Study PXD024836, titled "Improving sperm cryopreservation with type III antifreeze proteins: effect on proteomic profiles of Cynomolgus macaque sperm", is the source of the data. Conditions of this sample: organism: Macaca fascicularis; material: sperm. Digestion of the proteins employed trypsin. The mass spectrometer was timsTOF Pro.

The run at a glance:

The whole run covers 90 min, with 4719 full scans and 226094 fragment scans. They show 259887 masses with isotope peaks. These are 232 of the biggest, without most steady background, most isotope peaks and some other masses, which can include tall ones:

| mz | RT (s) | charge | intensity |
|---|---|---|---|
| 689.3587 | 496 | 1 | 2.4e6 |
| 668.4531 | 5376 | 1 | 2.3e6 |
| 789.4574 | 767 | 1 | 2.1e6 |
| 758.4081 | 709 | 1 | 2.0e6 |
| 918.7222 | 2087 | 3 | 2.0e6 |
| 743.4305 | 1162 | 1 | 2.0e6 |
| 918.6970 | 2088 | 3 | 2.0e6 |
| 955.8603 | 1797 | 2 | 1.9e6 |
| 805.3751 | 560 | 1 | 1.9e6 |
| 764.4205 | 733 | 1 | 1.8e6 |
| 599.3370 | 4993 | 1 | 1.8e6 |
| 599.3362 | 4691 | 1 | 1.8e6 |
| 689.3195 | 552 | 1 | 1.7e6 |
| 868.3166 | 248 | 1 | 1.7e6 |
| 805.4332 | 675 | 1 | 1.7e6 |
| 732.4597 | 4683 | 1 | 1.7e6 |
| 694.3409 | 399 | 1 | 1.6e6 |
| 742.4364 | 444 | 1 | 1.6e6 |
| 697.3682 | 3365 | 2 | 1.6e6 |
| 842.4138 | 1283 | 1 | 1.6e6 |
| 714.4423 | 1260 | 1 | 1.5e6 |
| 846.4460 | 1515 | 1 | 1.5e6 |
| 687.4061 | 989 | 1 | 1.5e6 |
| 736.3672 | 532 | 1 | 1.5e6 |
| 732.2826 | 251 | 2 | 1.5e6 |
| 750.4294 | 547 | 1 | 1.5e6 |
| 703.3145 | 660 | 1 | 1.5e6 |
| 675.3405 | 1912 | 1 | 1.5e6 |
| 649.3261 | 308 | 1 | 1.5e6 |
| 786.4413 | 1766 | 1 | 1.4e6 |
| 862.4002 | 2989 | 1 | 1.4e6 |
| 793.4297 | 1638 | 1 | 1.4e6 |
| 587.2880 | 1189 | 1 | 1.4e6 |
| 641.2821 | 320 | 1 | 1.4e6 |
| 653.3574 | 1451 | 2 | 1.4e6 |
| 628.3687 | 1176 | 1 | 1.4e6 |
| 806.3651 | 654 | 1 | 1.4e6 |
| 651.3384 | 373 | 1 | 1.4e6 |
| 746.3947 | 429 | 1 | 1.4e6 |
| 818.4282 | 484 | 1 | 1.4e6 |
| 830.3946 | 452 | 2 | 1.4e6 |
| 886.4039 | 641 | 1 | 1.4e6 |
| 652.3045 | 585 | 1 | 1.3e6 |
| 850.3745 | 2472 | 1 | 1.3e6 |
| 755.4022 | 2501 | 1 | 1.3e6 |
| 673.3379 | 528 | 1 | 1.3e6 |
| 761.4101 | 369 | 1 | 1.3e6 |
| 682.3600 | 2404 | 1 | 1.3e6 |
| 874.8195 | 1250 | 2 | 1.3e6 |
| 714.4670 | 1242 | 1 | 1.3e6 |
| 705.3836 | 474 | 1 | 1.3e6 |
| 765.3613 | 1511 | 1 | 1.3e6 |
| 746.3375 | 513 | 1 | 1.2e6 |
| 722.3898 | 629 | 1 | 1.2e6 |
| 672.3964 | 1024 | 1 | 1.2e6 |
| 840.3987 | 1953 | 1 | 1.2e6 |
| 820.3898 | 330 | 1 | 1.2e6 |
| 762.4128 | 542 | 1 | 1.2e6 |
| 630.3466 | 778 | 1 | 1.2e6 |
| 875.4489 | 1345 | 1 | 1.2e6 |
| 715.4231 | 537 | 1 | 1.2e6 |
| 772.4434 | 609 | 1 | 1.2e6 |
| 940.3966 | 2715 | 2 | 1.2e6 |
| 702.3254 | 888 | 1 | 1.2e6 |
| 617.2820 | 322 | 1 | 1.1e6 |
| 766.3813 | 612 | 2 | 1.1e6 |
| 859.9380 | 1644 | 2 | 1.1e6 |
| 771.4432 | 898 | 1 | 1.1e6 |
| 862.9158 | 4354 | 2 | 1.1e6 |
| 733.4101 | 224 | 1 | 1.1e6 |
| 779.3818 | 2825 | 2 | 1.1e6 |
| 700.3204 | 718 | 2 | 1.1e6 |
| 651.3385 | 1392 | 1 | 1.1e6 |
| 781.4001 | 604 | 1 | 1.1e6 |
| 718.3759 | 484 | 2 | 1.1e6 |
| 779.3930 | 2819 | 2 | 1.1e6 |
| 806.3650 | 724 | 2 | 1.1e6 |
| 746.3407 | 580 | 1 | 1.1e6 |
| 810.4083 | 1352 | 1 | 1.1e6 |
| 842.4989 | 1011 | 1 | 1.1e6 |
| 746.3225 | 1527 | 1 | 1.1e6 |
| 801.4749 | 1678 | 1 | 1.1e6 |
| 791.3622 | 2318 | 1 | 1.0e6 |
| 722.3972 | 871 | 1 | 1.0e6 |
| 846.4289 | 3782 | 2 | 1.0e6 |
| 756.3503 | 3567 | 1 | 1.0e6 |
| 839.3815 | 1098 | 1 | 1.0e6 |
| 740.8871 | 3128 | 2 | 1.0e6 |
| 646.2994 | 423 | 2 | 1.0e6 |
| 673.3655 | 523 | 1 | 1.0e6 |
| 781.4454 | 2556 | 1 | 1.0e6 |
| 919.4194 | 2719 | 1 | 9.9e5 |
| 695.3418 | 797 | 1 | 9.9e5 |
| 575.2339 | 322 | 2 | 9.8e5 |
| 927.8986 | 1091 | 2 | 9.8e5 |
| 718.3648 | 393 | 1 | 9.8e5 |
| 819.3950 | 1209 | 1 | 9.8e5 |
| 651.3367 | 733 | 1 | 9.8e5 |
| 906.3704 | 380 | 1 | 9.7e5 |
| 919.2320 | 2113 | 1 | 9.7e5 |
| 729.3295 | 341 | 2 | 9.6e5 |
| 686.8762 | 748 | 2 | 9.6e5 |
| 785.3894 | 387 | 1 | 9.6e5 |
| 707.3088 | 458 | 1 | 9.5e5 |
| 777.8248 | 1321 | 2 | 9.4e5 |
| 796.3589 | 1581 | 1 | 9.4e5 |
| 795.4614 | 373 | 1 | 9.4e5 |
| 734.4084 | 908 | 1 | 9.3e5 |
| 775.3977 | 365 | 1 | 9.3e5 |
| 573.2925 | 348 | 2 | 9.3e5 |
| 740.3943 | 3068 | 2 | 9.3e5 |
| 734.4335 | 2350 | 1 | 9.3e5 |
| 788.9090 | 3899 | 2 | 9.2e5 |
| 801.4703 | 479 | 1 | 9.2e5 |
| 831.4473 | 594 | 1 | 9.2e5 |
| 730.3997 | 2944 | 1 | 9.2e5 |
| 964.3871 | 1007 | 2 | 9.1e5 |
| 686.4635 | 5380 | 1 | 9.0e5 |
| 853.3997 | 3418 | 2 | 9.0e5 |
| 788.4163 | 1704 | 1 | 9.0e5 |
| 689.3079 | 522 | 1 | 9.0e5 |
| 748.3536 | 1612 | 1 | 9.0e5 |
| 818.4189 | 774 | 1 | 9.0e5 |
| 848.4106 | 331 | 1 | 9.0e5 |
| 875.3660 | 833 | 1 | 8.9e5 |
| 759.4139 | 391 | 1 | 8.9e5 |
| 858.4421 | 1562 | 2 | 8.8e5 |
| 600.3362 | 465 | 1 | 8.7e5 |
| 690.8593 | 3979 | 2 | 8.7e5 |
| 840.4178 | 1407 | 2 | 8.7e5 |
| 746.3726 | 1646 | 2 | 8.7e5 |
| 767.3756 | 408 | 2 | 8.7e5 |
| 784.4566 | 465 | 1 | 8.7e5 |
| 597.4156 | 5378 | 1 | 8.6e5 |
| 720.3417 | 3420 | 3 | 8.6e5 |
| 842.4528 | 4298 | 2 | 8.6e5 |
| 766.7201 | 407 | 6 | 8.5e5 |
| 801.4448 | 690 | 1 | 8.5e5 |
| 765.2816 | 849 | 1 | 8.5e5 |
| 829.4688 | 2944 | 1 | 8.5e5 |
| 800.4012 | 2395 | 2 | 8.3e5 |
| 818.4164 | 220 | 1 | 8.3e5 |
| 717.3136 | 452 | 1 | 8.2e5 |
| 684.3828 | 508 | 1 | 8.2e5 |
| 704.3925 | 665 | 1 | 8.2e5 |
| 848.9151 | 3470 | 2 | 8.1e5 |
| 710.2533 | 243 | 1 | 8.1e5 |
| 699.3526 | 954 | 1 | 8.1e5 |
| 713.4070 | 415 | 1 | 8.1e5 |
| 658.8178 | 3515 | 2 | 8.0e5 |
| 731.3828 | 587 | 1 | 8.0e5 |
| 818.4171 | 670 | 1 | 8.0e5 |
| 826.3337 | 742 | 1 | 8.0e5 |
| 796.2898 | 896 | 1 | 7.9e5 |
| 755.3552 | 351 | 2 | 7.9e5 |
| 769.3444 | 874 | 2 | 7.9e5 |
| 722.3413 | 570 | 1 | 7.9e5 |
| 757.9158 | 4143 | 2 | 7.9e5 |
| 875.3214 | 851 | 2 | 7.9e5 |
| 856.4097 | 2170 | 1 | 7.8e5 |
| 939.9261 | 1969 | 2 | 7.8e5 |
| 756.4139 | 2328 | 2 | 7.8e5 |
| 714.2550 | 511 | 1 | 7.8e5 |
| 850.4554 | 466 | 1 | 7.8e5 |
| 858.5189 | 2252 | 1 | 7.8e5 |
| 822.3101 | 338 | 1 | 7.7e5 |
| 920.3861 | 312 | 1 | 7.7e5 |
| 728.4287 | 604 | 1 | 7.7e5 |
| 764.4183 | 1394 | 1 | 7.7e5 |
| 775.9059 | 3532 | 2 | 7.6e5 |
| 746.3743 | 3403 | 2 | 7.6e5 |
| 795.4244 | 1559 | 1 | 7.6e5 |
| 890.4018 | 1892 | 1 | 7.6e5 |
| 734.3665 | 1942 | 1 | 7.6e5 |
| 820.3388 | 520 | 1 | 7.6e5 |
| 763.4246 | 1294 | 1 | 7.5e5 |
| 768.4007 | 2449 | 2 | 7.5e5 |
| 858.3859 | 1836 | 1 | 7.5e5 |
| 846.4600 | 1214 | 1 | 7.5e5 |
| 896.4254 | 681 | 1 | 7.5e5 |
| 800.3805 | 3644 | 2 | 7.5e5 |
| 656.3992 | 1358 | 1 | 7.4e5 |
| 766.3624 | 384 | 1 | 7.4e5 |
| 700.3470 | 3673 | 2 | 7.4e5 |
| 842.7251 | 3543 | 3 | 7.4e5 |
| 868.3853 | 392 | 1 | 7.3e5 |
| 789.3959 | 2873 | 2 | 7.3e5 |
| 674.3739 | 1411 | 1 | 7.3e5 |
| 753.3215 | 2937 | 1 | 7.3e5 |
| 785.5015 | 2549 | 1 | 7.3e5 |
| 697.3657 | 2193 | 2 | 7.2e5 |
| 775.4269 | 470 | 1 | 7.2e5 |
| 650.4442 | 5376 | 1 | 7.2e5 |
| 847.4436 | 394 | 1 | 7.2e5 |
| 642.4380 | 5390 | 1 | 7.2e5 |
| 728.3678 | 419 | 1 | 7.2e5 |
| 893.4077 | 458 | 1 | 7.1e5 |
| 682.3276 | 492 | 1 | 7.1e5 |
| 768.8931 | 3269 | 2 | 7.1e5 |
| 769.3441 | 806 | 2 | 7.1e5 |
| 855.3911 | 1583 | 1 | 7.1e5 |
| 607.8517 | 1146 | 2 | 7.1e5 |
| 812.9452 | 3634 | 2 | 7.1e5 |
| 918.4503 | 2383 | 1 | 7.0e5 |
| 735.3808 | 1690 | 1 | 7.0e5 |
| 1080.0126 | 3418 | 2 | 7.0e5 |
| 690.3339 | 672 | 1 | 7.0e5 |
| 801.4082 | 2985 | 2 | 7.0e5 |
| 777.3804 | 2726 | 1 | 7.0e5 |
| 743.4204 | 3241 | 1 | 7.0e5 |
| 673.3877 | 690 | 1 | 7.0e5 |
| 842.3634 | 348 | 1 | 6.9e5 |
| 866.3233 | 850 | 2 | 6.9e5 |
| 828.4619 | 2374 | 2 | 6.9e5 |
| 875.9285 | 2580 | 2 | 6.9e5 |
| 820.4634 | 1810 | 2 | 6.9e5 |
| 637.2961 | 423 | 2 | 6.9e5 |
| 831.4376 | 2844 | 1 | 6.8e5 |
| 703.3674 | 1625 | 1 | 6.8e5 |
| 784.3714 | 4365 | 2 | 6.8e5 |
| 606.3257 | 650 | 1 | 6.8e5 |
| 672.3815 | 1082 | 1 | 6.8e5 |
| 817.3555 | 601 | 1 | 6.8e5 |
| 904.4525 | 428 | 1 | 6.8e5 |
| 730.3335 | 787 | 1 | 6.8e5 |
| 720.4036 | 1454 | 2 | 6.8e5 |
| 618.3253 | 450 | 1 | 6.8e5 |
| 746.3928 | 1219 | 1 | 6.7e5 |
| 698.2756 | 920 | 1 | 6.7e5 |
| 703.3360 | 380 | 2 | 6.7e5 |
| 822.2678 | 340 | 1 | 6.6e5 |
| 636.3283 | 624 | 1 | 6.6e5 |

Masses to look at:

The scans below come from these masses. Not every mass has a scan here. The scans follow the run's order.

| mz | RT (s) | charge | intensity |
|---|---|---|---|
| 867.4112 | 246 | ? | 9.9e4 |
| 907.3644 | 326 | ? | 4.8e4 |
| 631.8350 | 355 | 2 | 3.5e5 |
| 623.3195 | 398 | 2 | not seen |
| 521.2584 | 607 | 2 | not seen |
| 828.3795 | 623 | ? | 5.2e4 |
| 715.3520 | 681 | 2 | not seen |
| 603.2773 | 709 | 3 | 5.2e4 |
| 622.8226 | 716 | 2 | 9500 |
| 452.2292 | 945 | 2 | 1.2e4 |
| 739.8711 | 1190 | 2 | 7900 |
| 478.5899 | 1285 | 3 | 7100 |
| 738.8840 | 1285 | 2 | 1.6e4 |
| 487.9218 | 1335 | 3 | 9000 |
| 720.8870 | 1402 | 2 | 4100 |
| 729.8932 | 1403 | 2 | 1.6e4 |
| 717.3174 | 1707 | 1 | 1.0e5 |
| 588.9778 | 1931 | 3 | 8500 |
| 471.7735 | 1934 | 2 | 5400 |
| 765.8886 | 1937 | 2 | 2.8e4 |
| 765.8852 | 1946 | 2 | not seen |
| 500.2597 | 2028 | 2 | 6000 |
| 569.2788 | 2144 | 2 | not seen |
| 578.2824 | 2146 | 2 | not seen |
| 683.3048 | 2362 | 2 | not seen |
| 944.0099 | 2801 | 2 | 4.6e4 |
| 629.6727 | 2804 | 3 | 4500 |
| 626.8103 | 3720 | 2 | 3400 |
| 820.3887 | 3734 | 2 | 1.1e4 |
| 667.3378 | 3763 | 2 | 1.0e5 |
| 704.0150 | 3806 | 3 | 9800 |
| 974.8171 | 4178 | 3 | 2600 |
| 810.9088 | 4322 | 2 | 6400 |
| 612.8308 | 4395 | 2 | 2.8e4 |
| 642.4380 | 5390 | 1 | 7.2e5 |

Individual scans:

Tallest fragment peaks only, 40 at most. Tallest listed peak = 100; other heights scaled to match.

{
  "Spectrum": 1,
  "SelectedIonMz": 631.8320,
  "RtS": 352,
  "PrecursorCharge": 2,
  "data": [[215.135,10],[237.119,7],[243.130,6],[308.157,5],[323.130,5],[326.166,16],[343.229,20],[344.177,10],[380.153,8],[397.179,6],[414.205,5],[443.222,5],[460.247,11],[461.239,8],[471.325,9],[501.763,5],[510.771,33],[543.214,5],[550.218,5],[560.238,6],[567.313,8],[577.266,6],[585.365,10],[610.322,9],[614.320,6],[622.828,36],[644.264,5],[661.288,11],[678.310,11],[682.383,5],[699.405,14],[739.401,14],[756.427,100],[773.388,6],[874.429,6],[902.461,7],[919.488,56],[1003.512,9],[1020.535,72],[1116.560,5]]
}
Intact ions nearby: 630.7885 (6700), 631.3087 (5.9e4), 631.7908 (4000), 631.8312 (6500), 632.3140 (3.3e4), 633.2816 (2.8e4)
Peak labels: 756.43: y(7), 1020.54: y(9), 919.49: y(8), 622.83: precursor-H2O^2, 510.77: y(9)^2, 343.23: y(3), 326.17: b(3)-H2O, 699.41: y(6), 739.40: y(7)-NH3, 460.25: y(8)^2, 215.14: a(2), 585.37: y(5), 344.18: b(3), 471.33: y(4), 1003.51: y(9)-NH3, 567.31: y(10)^2, 902.46: y(8)-NH3, 243.13: b(2), 501.76: y(9)-H2O^2, 1116.56: b(10), 682.38: y(6)-NH3, 414.21: internal-GNNK
Top hit: EITYGNNKPVK
Estimated probability: 99%

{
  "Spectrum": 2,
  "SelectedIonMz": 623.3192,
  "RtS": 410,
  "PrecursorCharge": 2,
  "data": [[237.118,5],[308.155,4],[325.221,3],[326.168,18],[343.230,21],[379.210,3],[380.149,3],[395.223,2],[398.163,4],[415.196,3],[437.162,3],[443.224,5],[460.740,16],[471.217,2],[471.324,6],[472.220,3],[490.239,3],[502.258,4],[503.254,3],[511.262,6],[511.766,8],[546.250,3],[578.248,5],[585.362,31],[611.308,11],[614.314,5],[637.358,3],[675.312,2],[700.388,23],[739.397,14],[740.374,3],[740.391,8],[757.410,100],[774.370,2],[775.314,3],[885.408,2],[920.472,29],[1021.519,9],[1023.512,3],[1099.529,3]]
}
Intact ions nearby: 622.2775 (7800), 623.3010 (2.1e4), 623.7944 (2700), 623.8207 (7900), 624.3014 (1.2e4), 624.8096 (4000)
Compared with scan 1, this peptide measures about 17.03 Da lighter. The peaks in common include that scan's y(3), y(4) and y(5). Moved by the same mass, divided by the ion's charge: scan 1's b(10) to 1099.53, y(7) to 739.40, y(9)^2 to 502.26.
Peak labels: 585.36: y(5), 343.23: y(3), 326.17: b(3)-H2O, 739.40: y(7), 471.32: y(4), 443.22: y(8)-NH3^2, 614.31: precursor-H2O^2, 502.26: y(9)^2, 325.22: y(3)-H2O, 546.25: b(5)-H2O, 1099.53: b(10), 775.31: b(7), 885.41: b(8)-H2O
Top hit: EITYGN[-17.0265]NKPVK
Estimated probability: 65%
Other candidates: EITYGNN[-17.0265]KPVK, probability 10%

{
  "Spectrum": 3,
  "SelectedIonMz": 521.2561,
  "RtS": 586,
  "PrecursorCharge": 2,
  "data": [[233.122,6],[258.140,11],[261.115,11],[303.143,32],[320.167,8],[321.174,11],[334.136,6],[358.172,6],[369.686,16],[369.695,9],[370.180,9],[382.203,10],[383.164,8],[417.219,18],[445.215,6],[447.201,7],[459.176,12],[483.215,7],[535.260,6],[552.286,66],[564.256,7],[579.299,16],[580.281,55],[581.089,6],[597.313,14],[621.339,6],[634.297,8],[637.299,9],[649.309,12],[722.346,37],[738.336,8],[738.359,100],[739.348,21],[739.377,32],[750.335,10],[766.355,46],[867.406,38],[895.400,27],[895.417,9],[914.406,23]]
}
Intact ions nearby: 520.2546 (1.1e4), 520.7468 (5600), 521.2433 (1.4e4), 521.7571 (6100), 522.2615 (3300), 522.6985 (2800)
Peak labels: 738.36: a(5), 552.29: a(4), 580.28: b(4), 766.36: b(5), 867.41: a(6), 722.35: y(5), 303.14: b(2)-NH3, 895.40: b(6), 417.22: b(3), 258.14: y(2)-H2O, 320.17: b(2), 447.20: internal-PYW
Top hit: YRPYWEK
Estimated probability: 98%

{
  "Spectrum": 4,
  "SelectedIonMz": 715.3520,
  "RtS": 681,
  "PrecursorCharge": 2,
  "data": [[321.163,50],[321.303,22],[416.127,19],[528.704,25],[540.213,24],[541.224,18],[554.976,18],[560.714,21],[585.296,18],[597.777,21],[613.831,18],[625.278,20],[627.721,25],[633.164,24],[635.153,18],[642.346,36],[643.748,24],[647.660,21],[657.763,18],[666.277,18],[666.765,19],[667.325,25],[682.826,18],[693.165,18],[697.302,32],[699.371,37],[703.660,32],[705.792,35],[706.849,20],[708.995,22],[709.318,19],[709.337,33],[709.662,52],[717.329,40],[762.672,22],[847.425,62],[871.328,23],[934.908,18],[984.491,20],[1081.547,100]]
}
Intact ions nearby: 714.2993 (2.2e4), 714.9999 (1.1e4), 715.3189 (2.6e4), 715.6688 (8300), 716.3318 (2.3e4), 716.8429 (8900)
Peak labels: 1081.55: y(9), 847.43: y(7), 706.85: precursor-NH3^2, 984.49: y(8)
Top hit: PGGHPHNWTAISR
Estimated probability: 55%
Other candidates: GYKPHKESAEQR, probability 15%

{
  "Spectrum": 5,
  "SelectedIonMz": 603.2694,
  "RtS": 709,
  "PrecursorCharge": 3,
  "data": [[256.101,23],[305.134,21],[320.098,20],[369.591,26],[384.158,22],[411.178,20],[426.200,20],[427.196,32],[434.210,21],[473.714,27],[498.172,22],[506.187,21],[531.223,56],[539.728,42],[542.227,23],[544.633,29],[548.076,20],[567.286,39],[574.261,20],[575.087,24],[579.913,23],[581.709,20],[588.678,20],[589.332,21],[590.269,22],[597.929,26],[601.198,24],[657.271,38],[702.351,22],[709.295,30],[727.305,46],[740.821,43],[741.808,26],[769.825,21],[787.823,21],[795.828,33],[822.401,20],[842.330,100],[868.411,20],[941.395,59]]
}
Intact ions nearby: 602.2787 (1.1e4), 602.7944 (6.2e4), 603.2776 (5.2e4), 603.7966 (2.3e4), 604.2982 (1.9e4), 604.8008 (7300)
Peak labels: 842.33: y(7), 941.40: y(8), 531.22: y(9)-NH3^2, 727.31: y(6), 539.73: y(9)^2, 567.29: b(5), 795.83: y(13)-NH3^2, 427.20: y(3), 709.30: y(6)-H2O, 542.23: y(4), 434.21: b(7)^2, 574.26: y(14)^3
Top hit: SIQHTYHVDANDHDR
Estimated probability: 90%

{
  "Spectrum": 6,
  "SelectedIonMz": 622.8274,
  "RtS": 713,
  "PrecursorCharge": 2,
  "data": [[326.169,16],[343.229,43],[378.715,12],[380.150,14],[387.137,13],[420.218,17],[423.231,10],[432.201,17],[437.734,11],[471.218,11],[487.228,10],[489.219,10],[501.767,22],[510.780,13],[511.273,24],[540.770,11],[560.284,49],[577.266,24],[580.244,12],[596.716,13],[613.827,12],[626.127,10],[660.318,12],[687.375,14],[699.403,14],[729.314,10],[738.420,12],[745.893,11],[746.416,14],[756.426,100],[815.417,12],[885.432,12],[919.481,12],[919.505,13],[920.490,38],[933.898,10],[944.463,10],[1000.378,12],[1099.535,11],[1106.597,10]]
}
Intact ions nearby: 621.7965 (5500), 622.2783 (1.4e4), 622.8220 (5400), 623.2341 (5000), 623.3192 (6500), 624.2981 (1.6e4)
Compared with scan 1, the neutral mass is about 18.01 Da lighter. The peaks in common include that scan's y(3), y(6), y(7), y(8) and y(9)^2. Shifted by that mass: scan 1's b(3) to 326.17.
Peak labels: 756.43: y(7), 343.23: y(3), 501.77: y(9)-H2O^2, 326.17: b(3), 699.40: y(6), 919.51: y(8), 510.78: y(9)^2, 613.83: precursor-H2O^2, 378.72: y(7)^2, 540.77: b(10)-H2O^2, 471.22: b(4)-H2O, 489.22: b(4)
Top hit: [-18.0106]-EITYGNNKPVK
Estimated probability: 60%

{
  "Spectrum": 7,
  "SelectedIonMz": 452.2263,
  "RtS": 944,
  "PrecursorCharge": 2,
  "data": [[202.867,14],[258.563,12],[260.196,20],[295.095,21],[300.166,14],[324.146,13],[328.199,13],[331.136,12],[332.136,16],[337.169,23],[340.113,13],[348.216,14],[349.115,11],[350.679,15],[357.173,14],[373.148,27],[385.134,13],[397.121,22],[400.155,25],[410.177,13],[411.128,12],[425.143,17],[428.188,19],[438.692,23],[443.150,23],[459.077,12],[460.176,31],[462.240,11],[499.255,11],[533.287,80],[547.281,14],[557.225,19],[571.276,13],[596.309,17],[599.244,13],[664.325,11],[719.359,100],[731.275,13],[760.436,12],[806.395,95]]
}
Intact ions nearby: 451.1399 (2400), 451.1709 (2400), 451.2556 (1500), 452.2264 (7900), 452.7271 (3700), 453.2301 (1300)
Peak labels: 719.36: y(6), 806.40: y(7), 533.29: y(5), 460.18: internal-SWGE, 373.15: internal-WGE, 260.20: y(2), 557.23: b(5), 428.19: b(4), 410.18: b(4)-H2O, 331.14: internal-SWG
Top hit: PSWGESLK
Estimated probability: 99%

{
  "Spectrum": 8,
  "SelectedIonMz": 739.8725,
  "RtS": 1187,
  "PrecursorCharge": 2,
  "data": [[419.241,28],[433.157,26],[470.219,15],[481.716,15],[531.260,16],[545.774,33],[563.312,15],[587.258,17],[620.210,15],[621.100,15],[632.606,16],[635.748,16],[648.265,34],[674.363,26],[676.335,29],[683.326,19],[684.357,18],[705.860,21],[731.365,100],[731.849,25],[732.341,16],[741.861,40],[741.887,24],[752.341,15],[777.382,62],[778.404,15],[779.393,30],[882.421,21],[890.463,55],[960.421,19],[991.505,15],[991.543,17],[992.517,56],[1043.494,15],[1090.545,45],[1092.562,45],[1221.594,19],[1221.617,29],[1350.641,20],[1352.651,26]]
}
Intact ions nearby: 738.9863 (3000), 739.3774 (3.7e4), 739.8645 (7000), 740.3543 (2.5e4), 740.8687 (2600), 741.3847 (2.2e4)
Peak labels: 731.37: precursor-NH3^2, 777.38: y(6), 890.46: y(7), 1092.56: y(9), 1221.62: y(10), 676.34: y(5), 419.24: y(3), 1350.64: y(11), 684.36: b(6)-H2O, 531.26: y(4)-NH3, 991.51: y(8), 1043.49: b(9)-NH3, 470.22: b(4)-H2O
Top hit: KEETTLTQEMLR
Estimated probability: 99%

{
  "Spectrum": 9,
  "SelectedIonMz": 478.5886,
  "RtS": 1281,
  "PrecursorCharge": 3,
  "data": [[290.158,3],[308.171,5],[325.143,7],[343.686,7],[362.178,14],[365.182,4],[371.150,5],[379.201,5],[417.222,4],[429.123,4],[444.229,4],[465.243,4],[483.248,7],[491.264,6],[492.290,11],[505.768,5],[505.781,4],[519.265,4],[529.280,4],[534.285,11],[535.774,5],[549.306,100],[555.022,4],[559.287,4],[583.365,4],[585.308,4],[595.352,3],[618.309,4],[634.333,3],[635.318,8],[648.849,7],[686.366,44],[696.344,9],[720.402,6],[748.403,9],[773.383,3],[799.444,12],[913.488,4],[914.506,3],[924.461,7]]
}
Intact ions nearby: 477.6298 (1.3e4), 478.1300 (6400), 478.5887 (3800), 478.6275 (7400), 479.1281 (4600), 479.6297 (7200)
Peak labels: 549.31: y(5), 686.37: y(6), 362.18: y(3)-NH3, 799.44: y(7), 534.29: y(10)^2, 492.29: y(4), 748.40: b(7), 635.32: b(6), 343.69: y(6)^2, 648.85: y(12)^2, 924.46: b(9)-H2O, 720.40: a(7), 379.20: y(3), 519.27: internal-PNLHG, 913.49: y(8)
Top hit: HKTGPNLHGLFGR
Estimated probability: 99%

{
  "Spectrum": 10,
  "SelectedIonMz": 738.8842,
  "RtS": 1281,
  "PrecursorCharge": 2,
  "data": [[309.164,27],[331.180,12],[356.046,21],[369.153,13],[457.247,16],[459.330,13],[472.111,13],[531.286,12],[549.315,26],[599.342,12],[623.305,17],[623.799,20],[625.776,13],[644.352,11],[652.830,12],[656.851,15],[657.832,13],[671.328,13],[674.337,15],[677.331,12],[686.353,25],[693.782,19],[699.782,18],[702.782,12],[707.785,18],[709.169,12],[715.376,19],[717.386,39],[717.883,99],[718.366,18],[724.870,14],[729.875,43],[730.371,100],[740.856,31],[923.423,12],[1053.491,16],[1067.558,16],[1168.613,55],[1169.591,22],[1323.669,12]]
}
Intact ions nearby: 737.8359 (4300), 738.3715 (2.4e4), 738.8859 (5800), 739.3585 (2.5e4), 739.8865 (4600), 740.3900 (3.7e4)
Peak labels: 730.37: precursor-NH3^2, 1168.61: y(11), 729.88: precursor-H2O^2, 309.16: b(2), 549.32: y(5), 686.35: y(6), 1067.56: y(10), 457.25: y(8)^2
Top hit: HK[+43.0058]TGPNLHGLFGR
Estimated probability: 35%

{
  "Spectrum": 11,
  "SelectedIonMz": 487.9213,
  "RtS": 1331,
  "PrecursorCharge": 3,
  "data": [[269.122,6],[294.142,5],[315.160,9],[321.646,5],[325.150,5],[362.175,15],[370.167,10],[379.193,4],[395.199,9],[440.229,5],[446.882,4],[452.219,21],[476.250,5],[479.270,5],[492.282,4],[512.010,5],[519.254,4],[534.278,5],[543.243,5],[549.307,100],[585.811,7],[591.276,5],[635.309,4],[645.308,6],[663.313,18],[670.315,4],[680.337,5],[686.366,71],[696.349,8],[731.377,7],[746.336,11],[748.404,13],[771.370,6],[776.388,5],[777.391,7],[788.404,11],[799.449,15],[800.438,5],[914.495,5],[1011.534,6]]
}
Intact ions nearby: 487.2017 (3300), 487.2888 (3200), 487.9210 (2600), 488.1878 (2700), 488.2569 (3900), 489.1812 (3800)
Peak labels: 549.31: y(5), 686.37: y(6), 452.22: b(4), 663.31: b(6), 362.18: y(3)-NH3, 799.45: y(7), 748.40: a(7), 370.17: internal-TGPN, 395.20: b(3), 731.38: precursor^2, 645.31: b(6)-H2O, 269.12: internal-GPN, 776.39: b(7), 492.28: y(4)
Top hit: [+27.9949]-HKTGPNLHGLFGR
Estimated probability: 40%

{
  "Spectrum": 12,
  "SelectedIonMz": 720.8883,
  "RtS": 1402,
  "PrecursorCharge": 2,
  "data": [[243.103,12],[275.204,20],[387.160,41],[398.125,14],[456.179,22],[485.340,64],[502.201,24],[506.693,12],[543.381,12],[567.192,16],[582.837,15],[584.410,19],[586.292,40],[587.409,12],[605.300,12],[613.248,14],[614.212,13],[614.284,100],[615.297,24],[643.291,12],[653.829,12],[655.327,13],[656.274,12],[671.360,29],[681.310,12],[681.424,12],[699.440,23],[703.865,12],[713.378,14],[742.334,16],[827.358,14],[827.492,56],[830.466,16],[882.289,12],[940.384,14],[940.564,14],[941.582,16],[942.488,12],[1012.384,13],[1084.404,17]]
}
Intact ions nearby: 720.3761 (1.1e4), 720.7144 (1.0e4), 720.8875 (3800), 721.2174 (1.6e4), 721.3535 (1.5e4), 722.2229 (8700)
Peak labels: 614.28: b(5), 485.34: y(4), 827.49: y(7), 387.16: b(3), 586.29: a(5), 699.44: y(6), 275.20: y(2), 584.41: y(5), 742.33: b(6), 582.84: y(10)-H2O^2, 940.56: y(8), 681.42: y(6)-H2O
Top hit: [-18.0106]-EFQNIQDVPLKK
Estimated probability: 70%

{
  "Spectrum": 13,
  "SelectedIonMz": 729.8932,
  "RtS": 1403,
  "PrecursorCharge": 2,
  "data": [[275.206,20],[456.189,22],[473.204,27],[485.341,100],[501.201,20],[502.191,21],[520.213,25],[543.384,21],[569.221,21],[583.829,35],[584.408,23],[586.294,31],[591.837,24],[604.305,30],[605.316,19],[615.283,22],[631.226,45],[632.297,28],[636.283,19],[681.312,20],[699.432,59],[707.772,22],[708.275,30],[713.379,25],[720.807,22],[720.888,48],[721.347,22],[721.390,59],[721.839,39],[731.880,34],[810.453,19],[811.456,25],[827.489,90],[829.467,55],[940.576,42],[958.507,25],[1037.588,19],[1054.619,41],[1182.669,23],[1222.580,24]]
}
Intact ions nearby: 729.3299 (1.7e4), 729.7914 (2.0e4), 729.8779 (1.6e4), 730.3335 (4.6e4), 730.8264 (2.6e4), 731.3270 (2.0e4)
Peak labels: 485.34: y(4), 827.49: y(7), 721.39: precursor-NH3^2, 699.43: y(6), 720.89: precursor-H2O^2, 940.58: y(8), 1054.62: y(9), 604.31: a(5), 632.30: b(5), 591.84: y(10)^2, 584.41: y(5), 1182.67: y(10), 502.19: b(4)-NH3, 275.21: y(2), 501.20: b(4)-H2O, 810.45: y(7)-NH3, 1037.59: y(9)-NH3
Top hit: EFQNIQDVPLKK
Estimated probability: 99%

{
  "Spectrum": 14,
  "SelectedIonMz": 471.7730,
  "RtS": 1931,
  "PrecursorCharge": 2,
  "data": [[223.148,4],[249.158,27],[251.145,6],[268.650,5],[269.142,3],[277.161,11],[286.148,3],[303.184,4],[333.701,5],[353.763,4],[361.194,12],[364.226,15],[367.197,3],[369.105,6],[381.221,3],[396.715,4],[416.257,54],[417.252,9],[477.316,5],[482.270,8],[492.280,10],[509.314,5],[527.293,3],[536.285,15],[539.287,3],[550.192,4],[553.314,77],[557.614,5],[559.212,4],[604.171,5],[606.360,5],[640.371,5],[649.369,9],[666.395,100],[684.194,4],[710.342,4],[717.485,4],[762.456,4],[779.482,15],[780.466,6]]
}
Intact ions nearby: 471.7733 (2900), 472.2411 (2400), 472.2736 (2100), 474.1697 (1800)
Peak labels: 666.40: y(5), 553.31: y(4), 416.26: y(3), 249.16: a(2), 779.48: y(6), 536.29: y(4)-NH3, 277.16: y(4)^2, 649.37: y(5)-NH3, 477.32: internal-LLHL, 268.65: y(4)-NH3^2, 333.70: y(5)^2, 640.37: b(5), 762.46: y(6)-NH3, 286.15: y(2)-NH3, 527.29: b(4)
Top hit: YLLHLQR
Estimated probability: 99%

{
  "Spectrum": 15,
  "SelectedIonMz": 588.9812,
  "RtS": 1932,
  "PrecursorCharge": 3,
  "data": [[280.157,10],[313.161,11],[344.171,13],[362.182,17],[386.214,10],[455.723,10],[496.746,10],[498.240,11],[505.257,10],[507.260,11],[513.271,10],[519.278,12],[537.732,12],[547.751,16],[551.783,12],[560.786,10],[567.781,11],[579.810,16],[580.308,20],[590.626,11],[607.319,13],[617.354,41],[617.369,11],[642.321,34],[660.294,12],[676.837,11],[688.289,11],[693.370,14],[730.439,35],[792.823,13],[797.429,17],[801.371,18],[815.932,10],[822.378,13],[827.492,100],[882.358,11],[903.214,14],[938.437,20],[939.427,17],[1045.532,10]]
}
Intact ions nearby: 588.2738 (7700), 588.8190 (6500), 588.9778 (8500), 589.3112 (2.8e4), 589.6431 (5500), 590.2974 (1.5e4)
Peak labels: 827.49: y(7), 730.44: y(6), 580.31: y(10)^2 isotope, 938.44: b(8), 801.37: b(7), 362.18: b(3)-H2O, 579.81: y(10)^2, 693.37: y(12)^2, 607.32: b(5), 344.17: b(6)-NH3^2, 617.37: y(5)
Top hit: HLEINPD[-18.0106]HPIVETLR
Estimated probability: 40%

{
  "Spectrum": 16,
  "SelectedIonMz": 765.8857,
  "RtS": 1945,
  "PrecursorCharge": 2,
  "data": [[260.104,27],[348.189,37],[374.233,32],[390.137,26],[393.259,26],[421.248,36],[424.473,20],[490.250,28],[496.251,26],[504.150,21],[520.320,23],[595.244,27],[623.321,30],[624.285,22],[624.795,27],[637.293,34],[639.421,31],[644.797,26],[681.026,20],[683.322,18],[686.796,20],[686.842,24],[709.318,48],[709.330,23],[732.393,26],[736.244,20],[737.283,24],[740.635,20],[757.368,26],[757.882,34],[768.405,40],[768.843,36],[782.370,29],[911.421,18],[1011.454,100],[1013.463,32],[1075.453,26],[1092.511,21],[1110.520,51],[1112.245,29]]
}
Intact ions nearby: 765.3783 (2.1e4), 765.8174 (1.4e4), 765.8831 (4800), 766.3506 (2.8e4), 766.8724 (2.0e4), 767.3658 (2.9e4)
Peak labels: 1011.45: y(8), 1110.52: y(9), 421.25: b(4), 374.23: y(3), 393.26: a(4), 757.37: precursor-NH3^2, 732.39: b(7)-H2O, 520.32: b(5), 624.29: y(10)^2, 1092.51: y(9)-H2O
Top hit: IGLHVTEYEDNLK
Estimated probability: 75%

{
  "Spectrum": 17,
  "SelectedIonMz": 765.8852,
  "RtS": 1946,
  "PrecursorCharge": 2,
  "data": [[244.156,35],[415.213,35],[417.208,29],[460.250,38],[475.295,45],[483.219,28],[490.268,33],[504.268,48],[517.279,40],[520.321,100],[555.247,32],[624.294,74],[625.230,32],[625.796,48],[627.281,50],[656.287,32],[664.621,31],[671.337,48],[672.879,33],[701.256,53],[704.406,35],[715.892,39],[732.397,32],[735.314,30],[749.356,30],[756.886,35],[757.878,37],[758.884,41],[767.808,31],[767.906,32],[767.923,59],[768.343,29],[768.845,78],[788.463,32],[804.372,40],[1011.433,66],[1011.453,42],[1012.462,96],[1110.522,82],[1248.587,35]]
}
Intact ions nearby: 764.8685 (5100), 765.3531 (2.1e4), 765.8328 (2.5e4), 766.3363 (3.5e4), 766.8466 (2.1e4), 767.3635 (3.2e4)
Peak labels: 520.32: b(5), 1110.52: y(9), 624.29: y(10)^2, 627.28: b(11)-H2O^2, 1011.45: y(8), 756.89: precursor-H2O^2, 732.40: b(7)-H2O
Top hit: IGLHVTEYEDNLK
Estimated probability: 60%

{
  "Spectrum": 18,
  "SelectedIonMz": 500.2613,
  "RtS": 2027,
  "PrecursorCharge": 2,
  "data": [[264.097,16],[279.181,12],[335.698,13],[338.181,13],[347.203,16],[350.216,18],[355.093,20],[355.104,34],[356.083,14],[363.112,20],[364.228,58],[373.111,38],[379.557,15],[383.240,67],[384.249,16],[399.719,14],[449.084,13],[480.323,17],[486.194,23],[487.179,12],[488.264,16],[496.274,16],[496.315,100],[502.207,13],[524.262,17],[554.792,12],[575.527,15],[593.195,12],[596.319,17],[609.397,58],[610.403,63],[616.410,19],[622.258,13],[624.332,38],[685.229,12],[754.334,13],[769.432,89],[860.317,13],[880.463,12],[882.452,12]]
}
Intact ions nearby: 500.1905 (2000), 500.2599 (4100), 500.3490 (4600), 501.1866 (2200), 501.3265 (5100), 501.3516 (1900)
Peak labels: 496.32: y(4), 769.43: y(6), 383.24: y(3), 609.40: y(5), 373.11: b(3)-H2O, 486.19: b(4)-H2O, 350.22: internal-LHV, 524.26: internal-C[+57.0215]LLH
Top hit: ETC[+57.0215]LLHVK
Estimated probability: 98%

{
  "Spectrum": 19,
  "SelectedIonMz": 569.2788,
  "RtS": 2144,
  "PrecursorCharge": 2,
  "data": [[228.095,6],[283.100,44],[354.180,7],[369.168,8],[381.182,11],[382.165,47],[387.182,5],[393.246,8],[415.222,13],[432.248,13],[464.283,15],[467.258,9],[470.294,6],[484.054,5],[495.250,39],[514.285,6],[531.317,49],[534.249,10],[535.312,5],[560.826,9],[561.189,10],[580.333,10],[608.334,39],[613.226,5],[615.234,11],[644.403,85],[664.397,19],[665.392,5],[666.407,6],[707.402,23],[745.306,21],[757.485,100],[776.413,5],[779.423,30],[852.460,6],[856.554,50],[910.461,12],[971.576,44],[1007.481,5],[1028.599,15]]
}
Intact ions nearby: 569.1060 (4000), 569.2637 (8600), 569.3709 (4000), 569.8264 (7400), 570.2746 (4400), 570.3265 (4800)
Peak labels: 779.42: y(7), 745.31: b(8), 664.40: y(6), 464.28: y(4), 910.46: y(8), 561.19: b(6), 393.25: y(3), 228.10: b(3)
Top hit: S[-18.0106]ASMDSLAFVK
Estimated probability: 20%
Other candidates: SAS[-18.0106]MDSLAFVK, probability 20%

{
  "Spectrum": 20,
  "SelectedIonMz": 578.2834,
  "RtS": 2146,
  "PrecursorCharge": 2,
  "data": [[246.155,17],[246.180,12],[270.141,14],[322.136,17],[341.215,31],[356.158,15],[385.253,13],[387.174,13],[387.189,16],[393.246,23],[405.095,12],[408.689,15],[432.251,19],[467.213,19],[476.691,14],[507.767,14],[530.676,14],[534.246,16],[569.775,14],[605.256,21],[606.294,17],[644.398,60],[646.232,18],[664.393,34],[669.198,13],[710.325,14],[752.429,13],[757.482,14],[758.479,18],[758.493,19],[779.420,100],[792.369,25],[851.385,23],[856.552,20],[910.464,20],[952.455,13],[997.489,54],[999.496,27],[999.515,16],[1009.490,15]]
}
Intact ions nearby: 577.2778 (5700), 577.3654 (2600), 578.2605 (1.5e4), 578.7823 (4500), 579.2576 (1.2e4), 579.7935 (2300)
Peak labels: 779.42: y(7), 997.49: y(9), 664.39: y(6), 393.25: y(3), 910.46: y(8), 569.78: precursor-NH3^2, 246.18: y(2)
Top hit: SASMDSLAFVK
Estimated probability: 99%

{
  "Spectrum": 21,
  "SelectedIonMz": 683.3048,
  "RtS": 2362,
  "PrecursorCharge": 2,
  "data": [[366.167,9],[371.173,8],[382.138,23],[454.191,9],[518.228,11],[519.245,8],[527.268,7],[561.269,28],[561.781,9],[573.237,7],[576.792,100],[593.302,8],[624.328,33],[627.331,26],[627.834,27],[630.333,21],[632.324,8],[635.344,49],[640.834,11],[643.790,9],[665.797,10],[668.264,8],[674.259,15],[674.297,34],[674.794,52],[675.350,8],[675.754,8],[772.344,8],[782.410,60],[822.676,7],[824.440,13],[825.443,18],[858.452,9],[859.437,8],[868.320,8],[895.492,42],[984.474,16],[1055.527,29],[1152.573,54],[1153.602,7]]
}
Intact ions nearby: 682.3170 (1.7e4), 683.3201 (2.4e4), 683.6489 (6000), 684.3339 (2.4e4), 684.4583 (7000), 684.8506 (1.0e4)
Peak labels: 674.79: precursor-NH3^2, 674.30: precursor-H2O^2, 624.33: y(6), 561.27: y(10)^2, 984.47: y(9), 824.44: y(8), 868.32: b(8)-H2O
Top hit: EDHC[+57.0215]SLGSYGLK
Estimated probability: 85%

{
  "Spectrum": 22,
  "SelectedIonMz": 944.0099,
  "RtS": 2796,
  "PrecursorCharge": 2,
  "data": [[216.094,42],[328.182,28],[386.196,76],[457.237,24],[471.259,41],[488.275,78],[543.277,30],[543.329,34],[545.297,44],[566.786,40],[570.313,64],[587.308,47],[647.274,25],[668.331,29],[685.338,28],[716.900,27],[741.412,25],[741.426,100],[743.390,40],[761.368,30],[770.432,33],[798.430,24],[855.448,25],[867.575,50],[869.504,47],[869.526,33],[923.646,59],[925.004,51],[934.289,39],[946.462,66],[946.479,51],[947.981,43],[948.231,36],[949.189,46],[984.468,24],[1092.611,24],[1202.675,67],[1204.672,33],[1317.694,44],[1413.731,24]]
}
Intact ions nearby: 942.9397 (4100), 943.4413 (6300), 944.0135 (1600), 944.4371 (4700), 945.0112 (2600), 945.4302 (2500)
Peak labels: 741.43: y(7), 488.28: y(4), 386.20: b(4), 1202.68: y(11), 570.31: b(6), 545.30: y(10)^2, 1317.69: y(12), 216.09: b(2), 471.26: y(4)-NH3, 770.43: a(8), 869.53: y(8), 668.33: b(7)-NH3, 685.34: b(7), 855.45: b(9), 457.24: b(5), 798.43: b(8), 1413.73: y(13)-NH3
Top hit: SQVAALDLGYKPGVEAIR
Estimated probability: 99%

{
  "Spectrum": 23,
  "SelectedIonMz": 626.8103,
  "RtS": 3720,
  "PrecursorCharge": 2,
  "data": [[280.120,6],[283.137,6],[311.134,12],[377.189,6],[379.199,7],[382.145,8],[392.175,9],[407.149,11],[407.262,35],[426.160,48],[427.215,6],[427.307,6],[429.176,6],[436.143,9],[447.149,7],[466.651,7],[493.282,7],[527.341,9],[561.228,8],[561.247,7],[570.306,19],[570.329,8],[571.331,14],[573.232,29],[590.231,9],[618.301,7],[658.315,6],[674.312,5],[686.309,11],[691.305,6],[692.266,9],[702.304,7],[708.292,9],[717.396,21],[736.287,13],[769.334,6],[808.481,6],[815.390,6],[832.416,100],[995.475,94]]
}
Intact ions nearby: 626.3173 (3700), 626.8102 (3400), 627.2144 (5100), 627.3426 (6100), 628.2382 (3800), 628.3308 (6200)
Peak labels: 832.42: y(6), 995.48: y(7), 426.16: internal-YDF, 407.26: y(3), 573.23: internal-DFYF, 717.40: y(5), 311.13: internal-FY, 570.33: y(4), 618.30: precursor-NH3^2, 815.39: y(6)-NH3
Top hit: GSIYDFYFIK
Estimated probability: 50%
Other candidates: GSIYDFYFLK, probability 50%

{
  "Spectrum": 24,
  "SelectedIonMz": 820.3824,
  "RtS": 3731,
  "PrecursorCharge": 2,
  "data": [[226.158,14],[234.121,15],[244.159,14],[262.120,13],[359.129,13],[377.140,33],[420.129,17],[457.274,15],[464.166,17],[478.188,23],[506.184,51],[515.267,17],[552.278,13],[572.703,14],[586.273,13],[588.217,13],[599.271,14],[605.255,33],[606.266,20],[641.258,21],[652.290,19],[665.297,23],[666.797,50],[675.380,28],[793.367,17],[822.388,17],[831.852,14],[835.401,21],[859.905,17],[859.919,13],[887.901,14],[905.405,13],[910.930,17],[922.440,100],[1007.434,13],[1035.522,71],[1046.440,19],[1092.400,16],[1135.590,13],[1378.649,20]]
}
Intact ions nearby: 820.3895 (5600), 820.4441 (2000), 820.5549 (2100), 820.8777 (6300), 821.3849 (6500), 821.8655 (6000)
Peak labels: 922.44: y(8), 1035.52: y(9), 506.18: b(4), 605.26: b(5), 377.14: b(3), 675.38: y(6), 478.19: a(4), 835.40: y(7), 1378.65: y(12), 234.12: a(2), 457.27: y(4), 905.41: y(8)-NH3, 359.13: b(3)-H2O, 262.12: b(2), 588.22: b(5)-NH3
Top hit: NFDEVISC[+57.0215]FANVPK
Estimated probability: 99%

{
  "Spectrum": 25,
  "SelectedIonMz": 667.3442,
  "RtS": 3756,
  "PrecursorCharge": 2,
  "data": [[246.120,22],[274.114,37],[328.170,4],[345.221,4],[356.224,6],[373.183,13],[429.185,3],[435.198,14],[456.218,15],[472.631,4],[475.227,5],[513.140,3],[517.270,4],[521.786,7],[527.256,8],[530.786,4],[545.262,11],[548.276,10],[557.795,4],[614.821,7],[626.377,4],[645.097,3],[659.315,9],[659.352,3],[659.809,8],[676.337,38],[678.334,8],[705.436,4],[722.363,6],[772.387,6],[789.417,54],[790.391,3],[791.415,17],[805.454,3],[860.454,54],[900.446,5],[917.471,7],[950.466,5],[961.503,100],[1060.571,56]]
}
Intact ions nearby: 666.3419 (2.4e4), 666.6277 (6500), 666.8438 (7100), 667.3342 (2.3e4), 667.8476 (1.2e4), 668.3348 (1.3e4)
Peak labels: 961.50: y(8), 1060.57: y(9), 860.45: y(7), 789.42: y(6), 676.34: y(5), 274.11: b(2), 246.12: a(2), 456.22: b(4)-H2O, 435.20: y(3), 373.18: b(3), 545.26: b(5), 548.28: y(4), 659.32: y(5)-NH3, 527.26: b(5)-H2O, 614.82: y(10)-H2O^2, 521.79: y(9)-H2O^2, 772.39: y(6)-NH3, 517.27: a(5), 530.79: y(9)^2
Top hit: SWVTALQLMER
Estimated probability: 99%

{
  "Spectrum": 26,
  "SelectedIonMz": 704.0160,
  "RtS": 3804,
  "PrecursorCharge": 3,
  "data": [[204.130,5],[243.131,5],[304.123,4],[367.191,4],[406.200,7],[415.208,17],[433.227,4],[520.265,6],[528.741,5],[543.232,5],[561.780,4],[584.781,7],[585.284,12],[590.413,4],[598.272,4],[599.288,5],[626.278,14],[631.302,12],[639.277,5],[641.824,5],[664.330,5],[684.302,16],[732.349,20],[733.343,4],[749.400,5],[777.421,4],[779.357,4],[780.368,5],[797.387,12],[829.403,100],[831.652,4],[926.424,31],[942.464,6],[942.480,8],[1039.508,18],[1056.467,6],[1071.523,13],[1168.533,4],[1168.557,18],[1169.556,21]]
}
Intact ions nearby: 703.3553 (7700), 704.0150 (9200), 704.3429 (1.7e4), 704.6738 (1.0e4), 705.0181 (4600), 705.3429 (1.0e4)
Peak labels: 829.40: y(7), 926.42: b(8), 1169.56: b(10) isotope, 732.35: y(6), 1168.56: b(10), 1039.51: b(9), 415.21: y(7)^2, 684.30: b(6), 626.28: internal-PTTYY, 1071.52: y(9), 797.39: b(7), 631.30: y(5), 942.48: y(8), 406.20: y(7)-H2O^2, 584.78: b(10)^2, 520.27: b(9)^2, 204.13: y(2), 243.13: internal-LE, 780.37: b(7)-NH3, 367.19: y(3)
Top hit: FDGNHLLEIEIPTTYYGK
Estimated probability: 50%
Other candidates: FDGNHLLEIELPTTYYGK, probability 50%

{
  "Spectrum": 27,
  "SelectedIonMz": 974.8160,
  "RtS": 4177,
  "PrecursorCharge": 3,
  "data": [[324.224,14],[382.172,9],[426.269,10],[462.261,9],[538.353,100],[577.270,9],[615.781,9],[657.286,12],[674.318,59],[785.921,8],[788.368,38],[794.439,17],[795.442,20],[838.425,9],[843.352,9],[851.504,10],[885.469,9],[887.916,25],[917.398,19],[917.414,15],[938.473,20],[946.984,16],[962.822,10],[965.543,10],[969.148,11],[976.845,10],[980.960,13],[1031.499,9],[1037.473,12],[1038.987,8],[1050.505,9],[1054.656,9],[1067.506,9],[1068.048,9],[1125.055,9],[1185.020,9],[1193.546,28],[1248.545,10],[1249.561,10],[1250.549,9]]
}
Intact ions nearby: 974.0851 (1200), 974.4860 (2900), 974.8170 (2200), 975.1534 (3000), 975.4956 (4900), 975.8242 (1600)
Peak labels: 538.35: b(5), 674.32: y(5), 788.37: y(6), 887.92: y(15)^2, 917.41: y(7), 324.22: internal-PLL, 657.29: y(5)-NH3, 969.15: precursor-NH3^3, 1248.55: y(10), 615.78: y(10)-H2O^2, 577.27: y(4)
Top hit: ITPLLPSQNPSPLQTSMSLENPTWDR
Estimated probability: 90%

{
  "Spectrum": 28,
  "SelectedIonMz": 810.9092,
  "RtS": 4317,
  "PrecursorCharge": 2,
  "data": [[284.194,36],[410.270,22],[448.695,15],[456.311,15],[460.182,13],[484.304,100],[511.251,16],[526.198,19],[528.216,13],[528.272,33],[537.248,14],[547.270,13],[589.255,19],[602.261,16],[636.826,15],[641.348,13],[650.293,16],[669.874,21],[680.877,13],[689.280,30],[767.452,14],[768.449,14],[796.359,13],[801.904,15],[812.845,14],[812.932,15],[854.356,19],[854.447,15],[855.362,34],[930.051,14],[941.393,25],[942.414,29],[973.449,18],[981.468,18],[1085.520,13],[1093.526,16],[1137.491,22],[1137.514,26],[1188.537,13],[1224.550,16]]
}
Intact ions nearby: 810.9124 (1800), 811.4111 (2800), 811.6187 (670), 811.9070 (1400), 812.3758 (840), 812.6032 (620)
Peak labels: nothing assigned
Top hit: not identified

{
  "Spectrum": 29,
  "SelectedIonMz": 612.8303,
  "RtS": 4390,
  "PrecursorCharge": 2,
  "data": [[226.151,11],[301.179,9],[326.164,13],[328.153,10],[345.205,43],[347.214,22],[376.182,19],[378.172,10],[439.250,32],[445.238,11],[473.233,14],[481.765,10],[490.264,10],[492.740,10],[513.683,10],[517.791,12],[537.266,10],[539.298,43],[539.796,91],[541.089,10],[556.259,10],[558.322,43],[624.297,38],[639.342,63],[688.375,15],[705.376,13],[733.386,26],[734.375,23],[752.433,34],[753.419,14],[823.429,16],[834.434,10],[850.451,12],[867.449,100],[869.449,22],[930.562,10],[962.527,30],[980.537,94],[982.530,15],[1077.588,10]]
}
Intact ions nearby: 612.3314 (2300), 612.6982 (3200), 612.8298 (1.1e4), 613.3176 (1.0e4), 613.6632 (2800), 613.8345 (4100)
Peak labels: 867.45: y(7), 980.54: y(8), 639.34: y(5), 539.30: y(9)^2, 345.21: y(3), 752.43: y(6), 439.25: internal-PIDI, 962.53: y(8)-H2O, 733.39: b(6), 376.18: internal-DIF, 473.23: b(4), 226.15: y(2)-H2O, 445.24: a(4), 1077.59: y(9), 481.77: y(8)-H2O^2
Top hit: FPIDIFFTPK
Estimated probability: 99%

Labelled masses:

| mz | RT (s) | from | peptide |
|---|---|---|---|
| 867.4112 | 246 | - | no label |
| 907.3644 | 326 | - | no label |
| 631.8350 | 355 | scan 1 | EITYGNNKPVK |
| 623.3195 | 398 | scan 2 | EITYGN[-17.0265]NKPVK (uncertain) |
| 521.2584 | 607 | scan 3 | YRPYWEK |
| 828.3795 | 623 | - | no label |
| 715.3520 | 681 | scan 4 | PGGHPHNWTAISR (uncertain) |
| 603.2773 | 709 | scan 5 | SIQHTYHVDANDHDR |
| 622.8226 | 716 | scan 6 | [-18.0106]-EITYGNNKPVK (uncertain) |
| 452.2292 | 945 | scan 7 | PSWGESLK |
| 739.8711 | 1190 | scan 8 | KEETTLTQEMLR |
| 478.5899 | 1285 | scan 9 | HKTGPNLHGLFGR |
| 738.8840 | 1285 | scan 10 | HK[+43.0058]TGPNLHGLFGR (only a guess) |
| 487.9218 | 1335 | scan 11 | [+27.9949]-HKTGPNLHGLFGR (only a guess) |
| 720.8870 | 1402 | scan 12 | [-18.0106]-EFQNIQDVPLKK (uncertain) |
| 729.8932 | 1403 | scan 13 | EFQNIQDVPLKK |
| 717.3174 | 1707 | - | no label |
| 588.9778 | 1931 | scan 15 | HLEINPD[-18.0106]HPIVETLR (only a guess) |
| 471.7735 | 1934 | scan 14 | YLLHLQR |
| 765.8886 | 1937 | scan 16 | IGLHVTEYEDNLK (uncertain) |
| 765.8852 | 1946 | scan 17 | IGLHVTEYEDNLK (uncertain) |
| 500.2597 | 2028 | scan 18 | ETC[+57.0215]LLHVK |
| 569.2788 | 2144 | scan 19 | S[-18.0106]ASMDSLAFVK (only a guess) |
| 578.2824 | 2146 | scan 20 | SASMDSLAFVK |
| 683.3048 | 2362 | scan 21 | EDHC[+57.0215]SLGSYGLK |
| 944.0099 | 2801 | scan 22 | SQVAALDLGYKPGVEAIR |
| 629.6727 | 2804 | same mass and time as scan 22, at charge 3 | SQVAALDLGYKPGVEAIR |
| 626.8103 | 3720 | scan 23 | GSIYDFYFIK (I or L uncertain) |
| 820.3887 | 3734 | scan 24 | NFDEVISC[+57.0215]FANVPK |
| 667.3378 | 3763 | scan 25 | SWVTALQLMER |
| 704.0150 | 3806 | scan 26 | FDGNHLLEIEIPTTYYGK (I or L uncertain) |
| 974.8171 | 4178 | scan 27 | ITPLLPSQNPSPLQTSMSLENPTWDR |
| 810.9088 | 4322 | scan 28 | no label |
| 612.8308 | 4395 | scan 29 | FPIDIFFTPK |
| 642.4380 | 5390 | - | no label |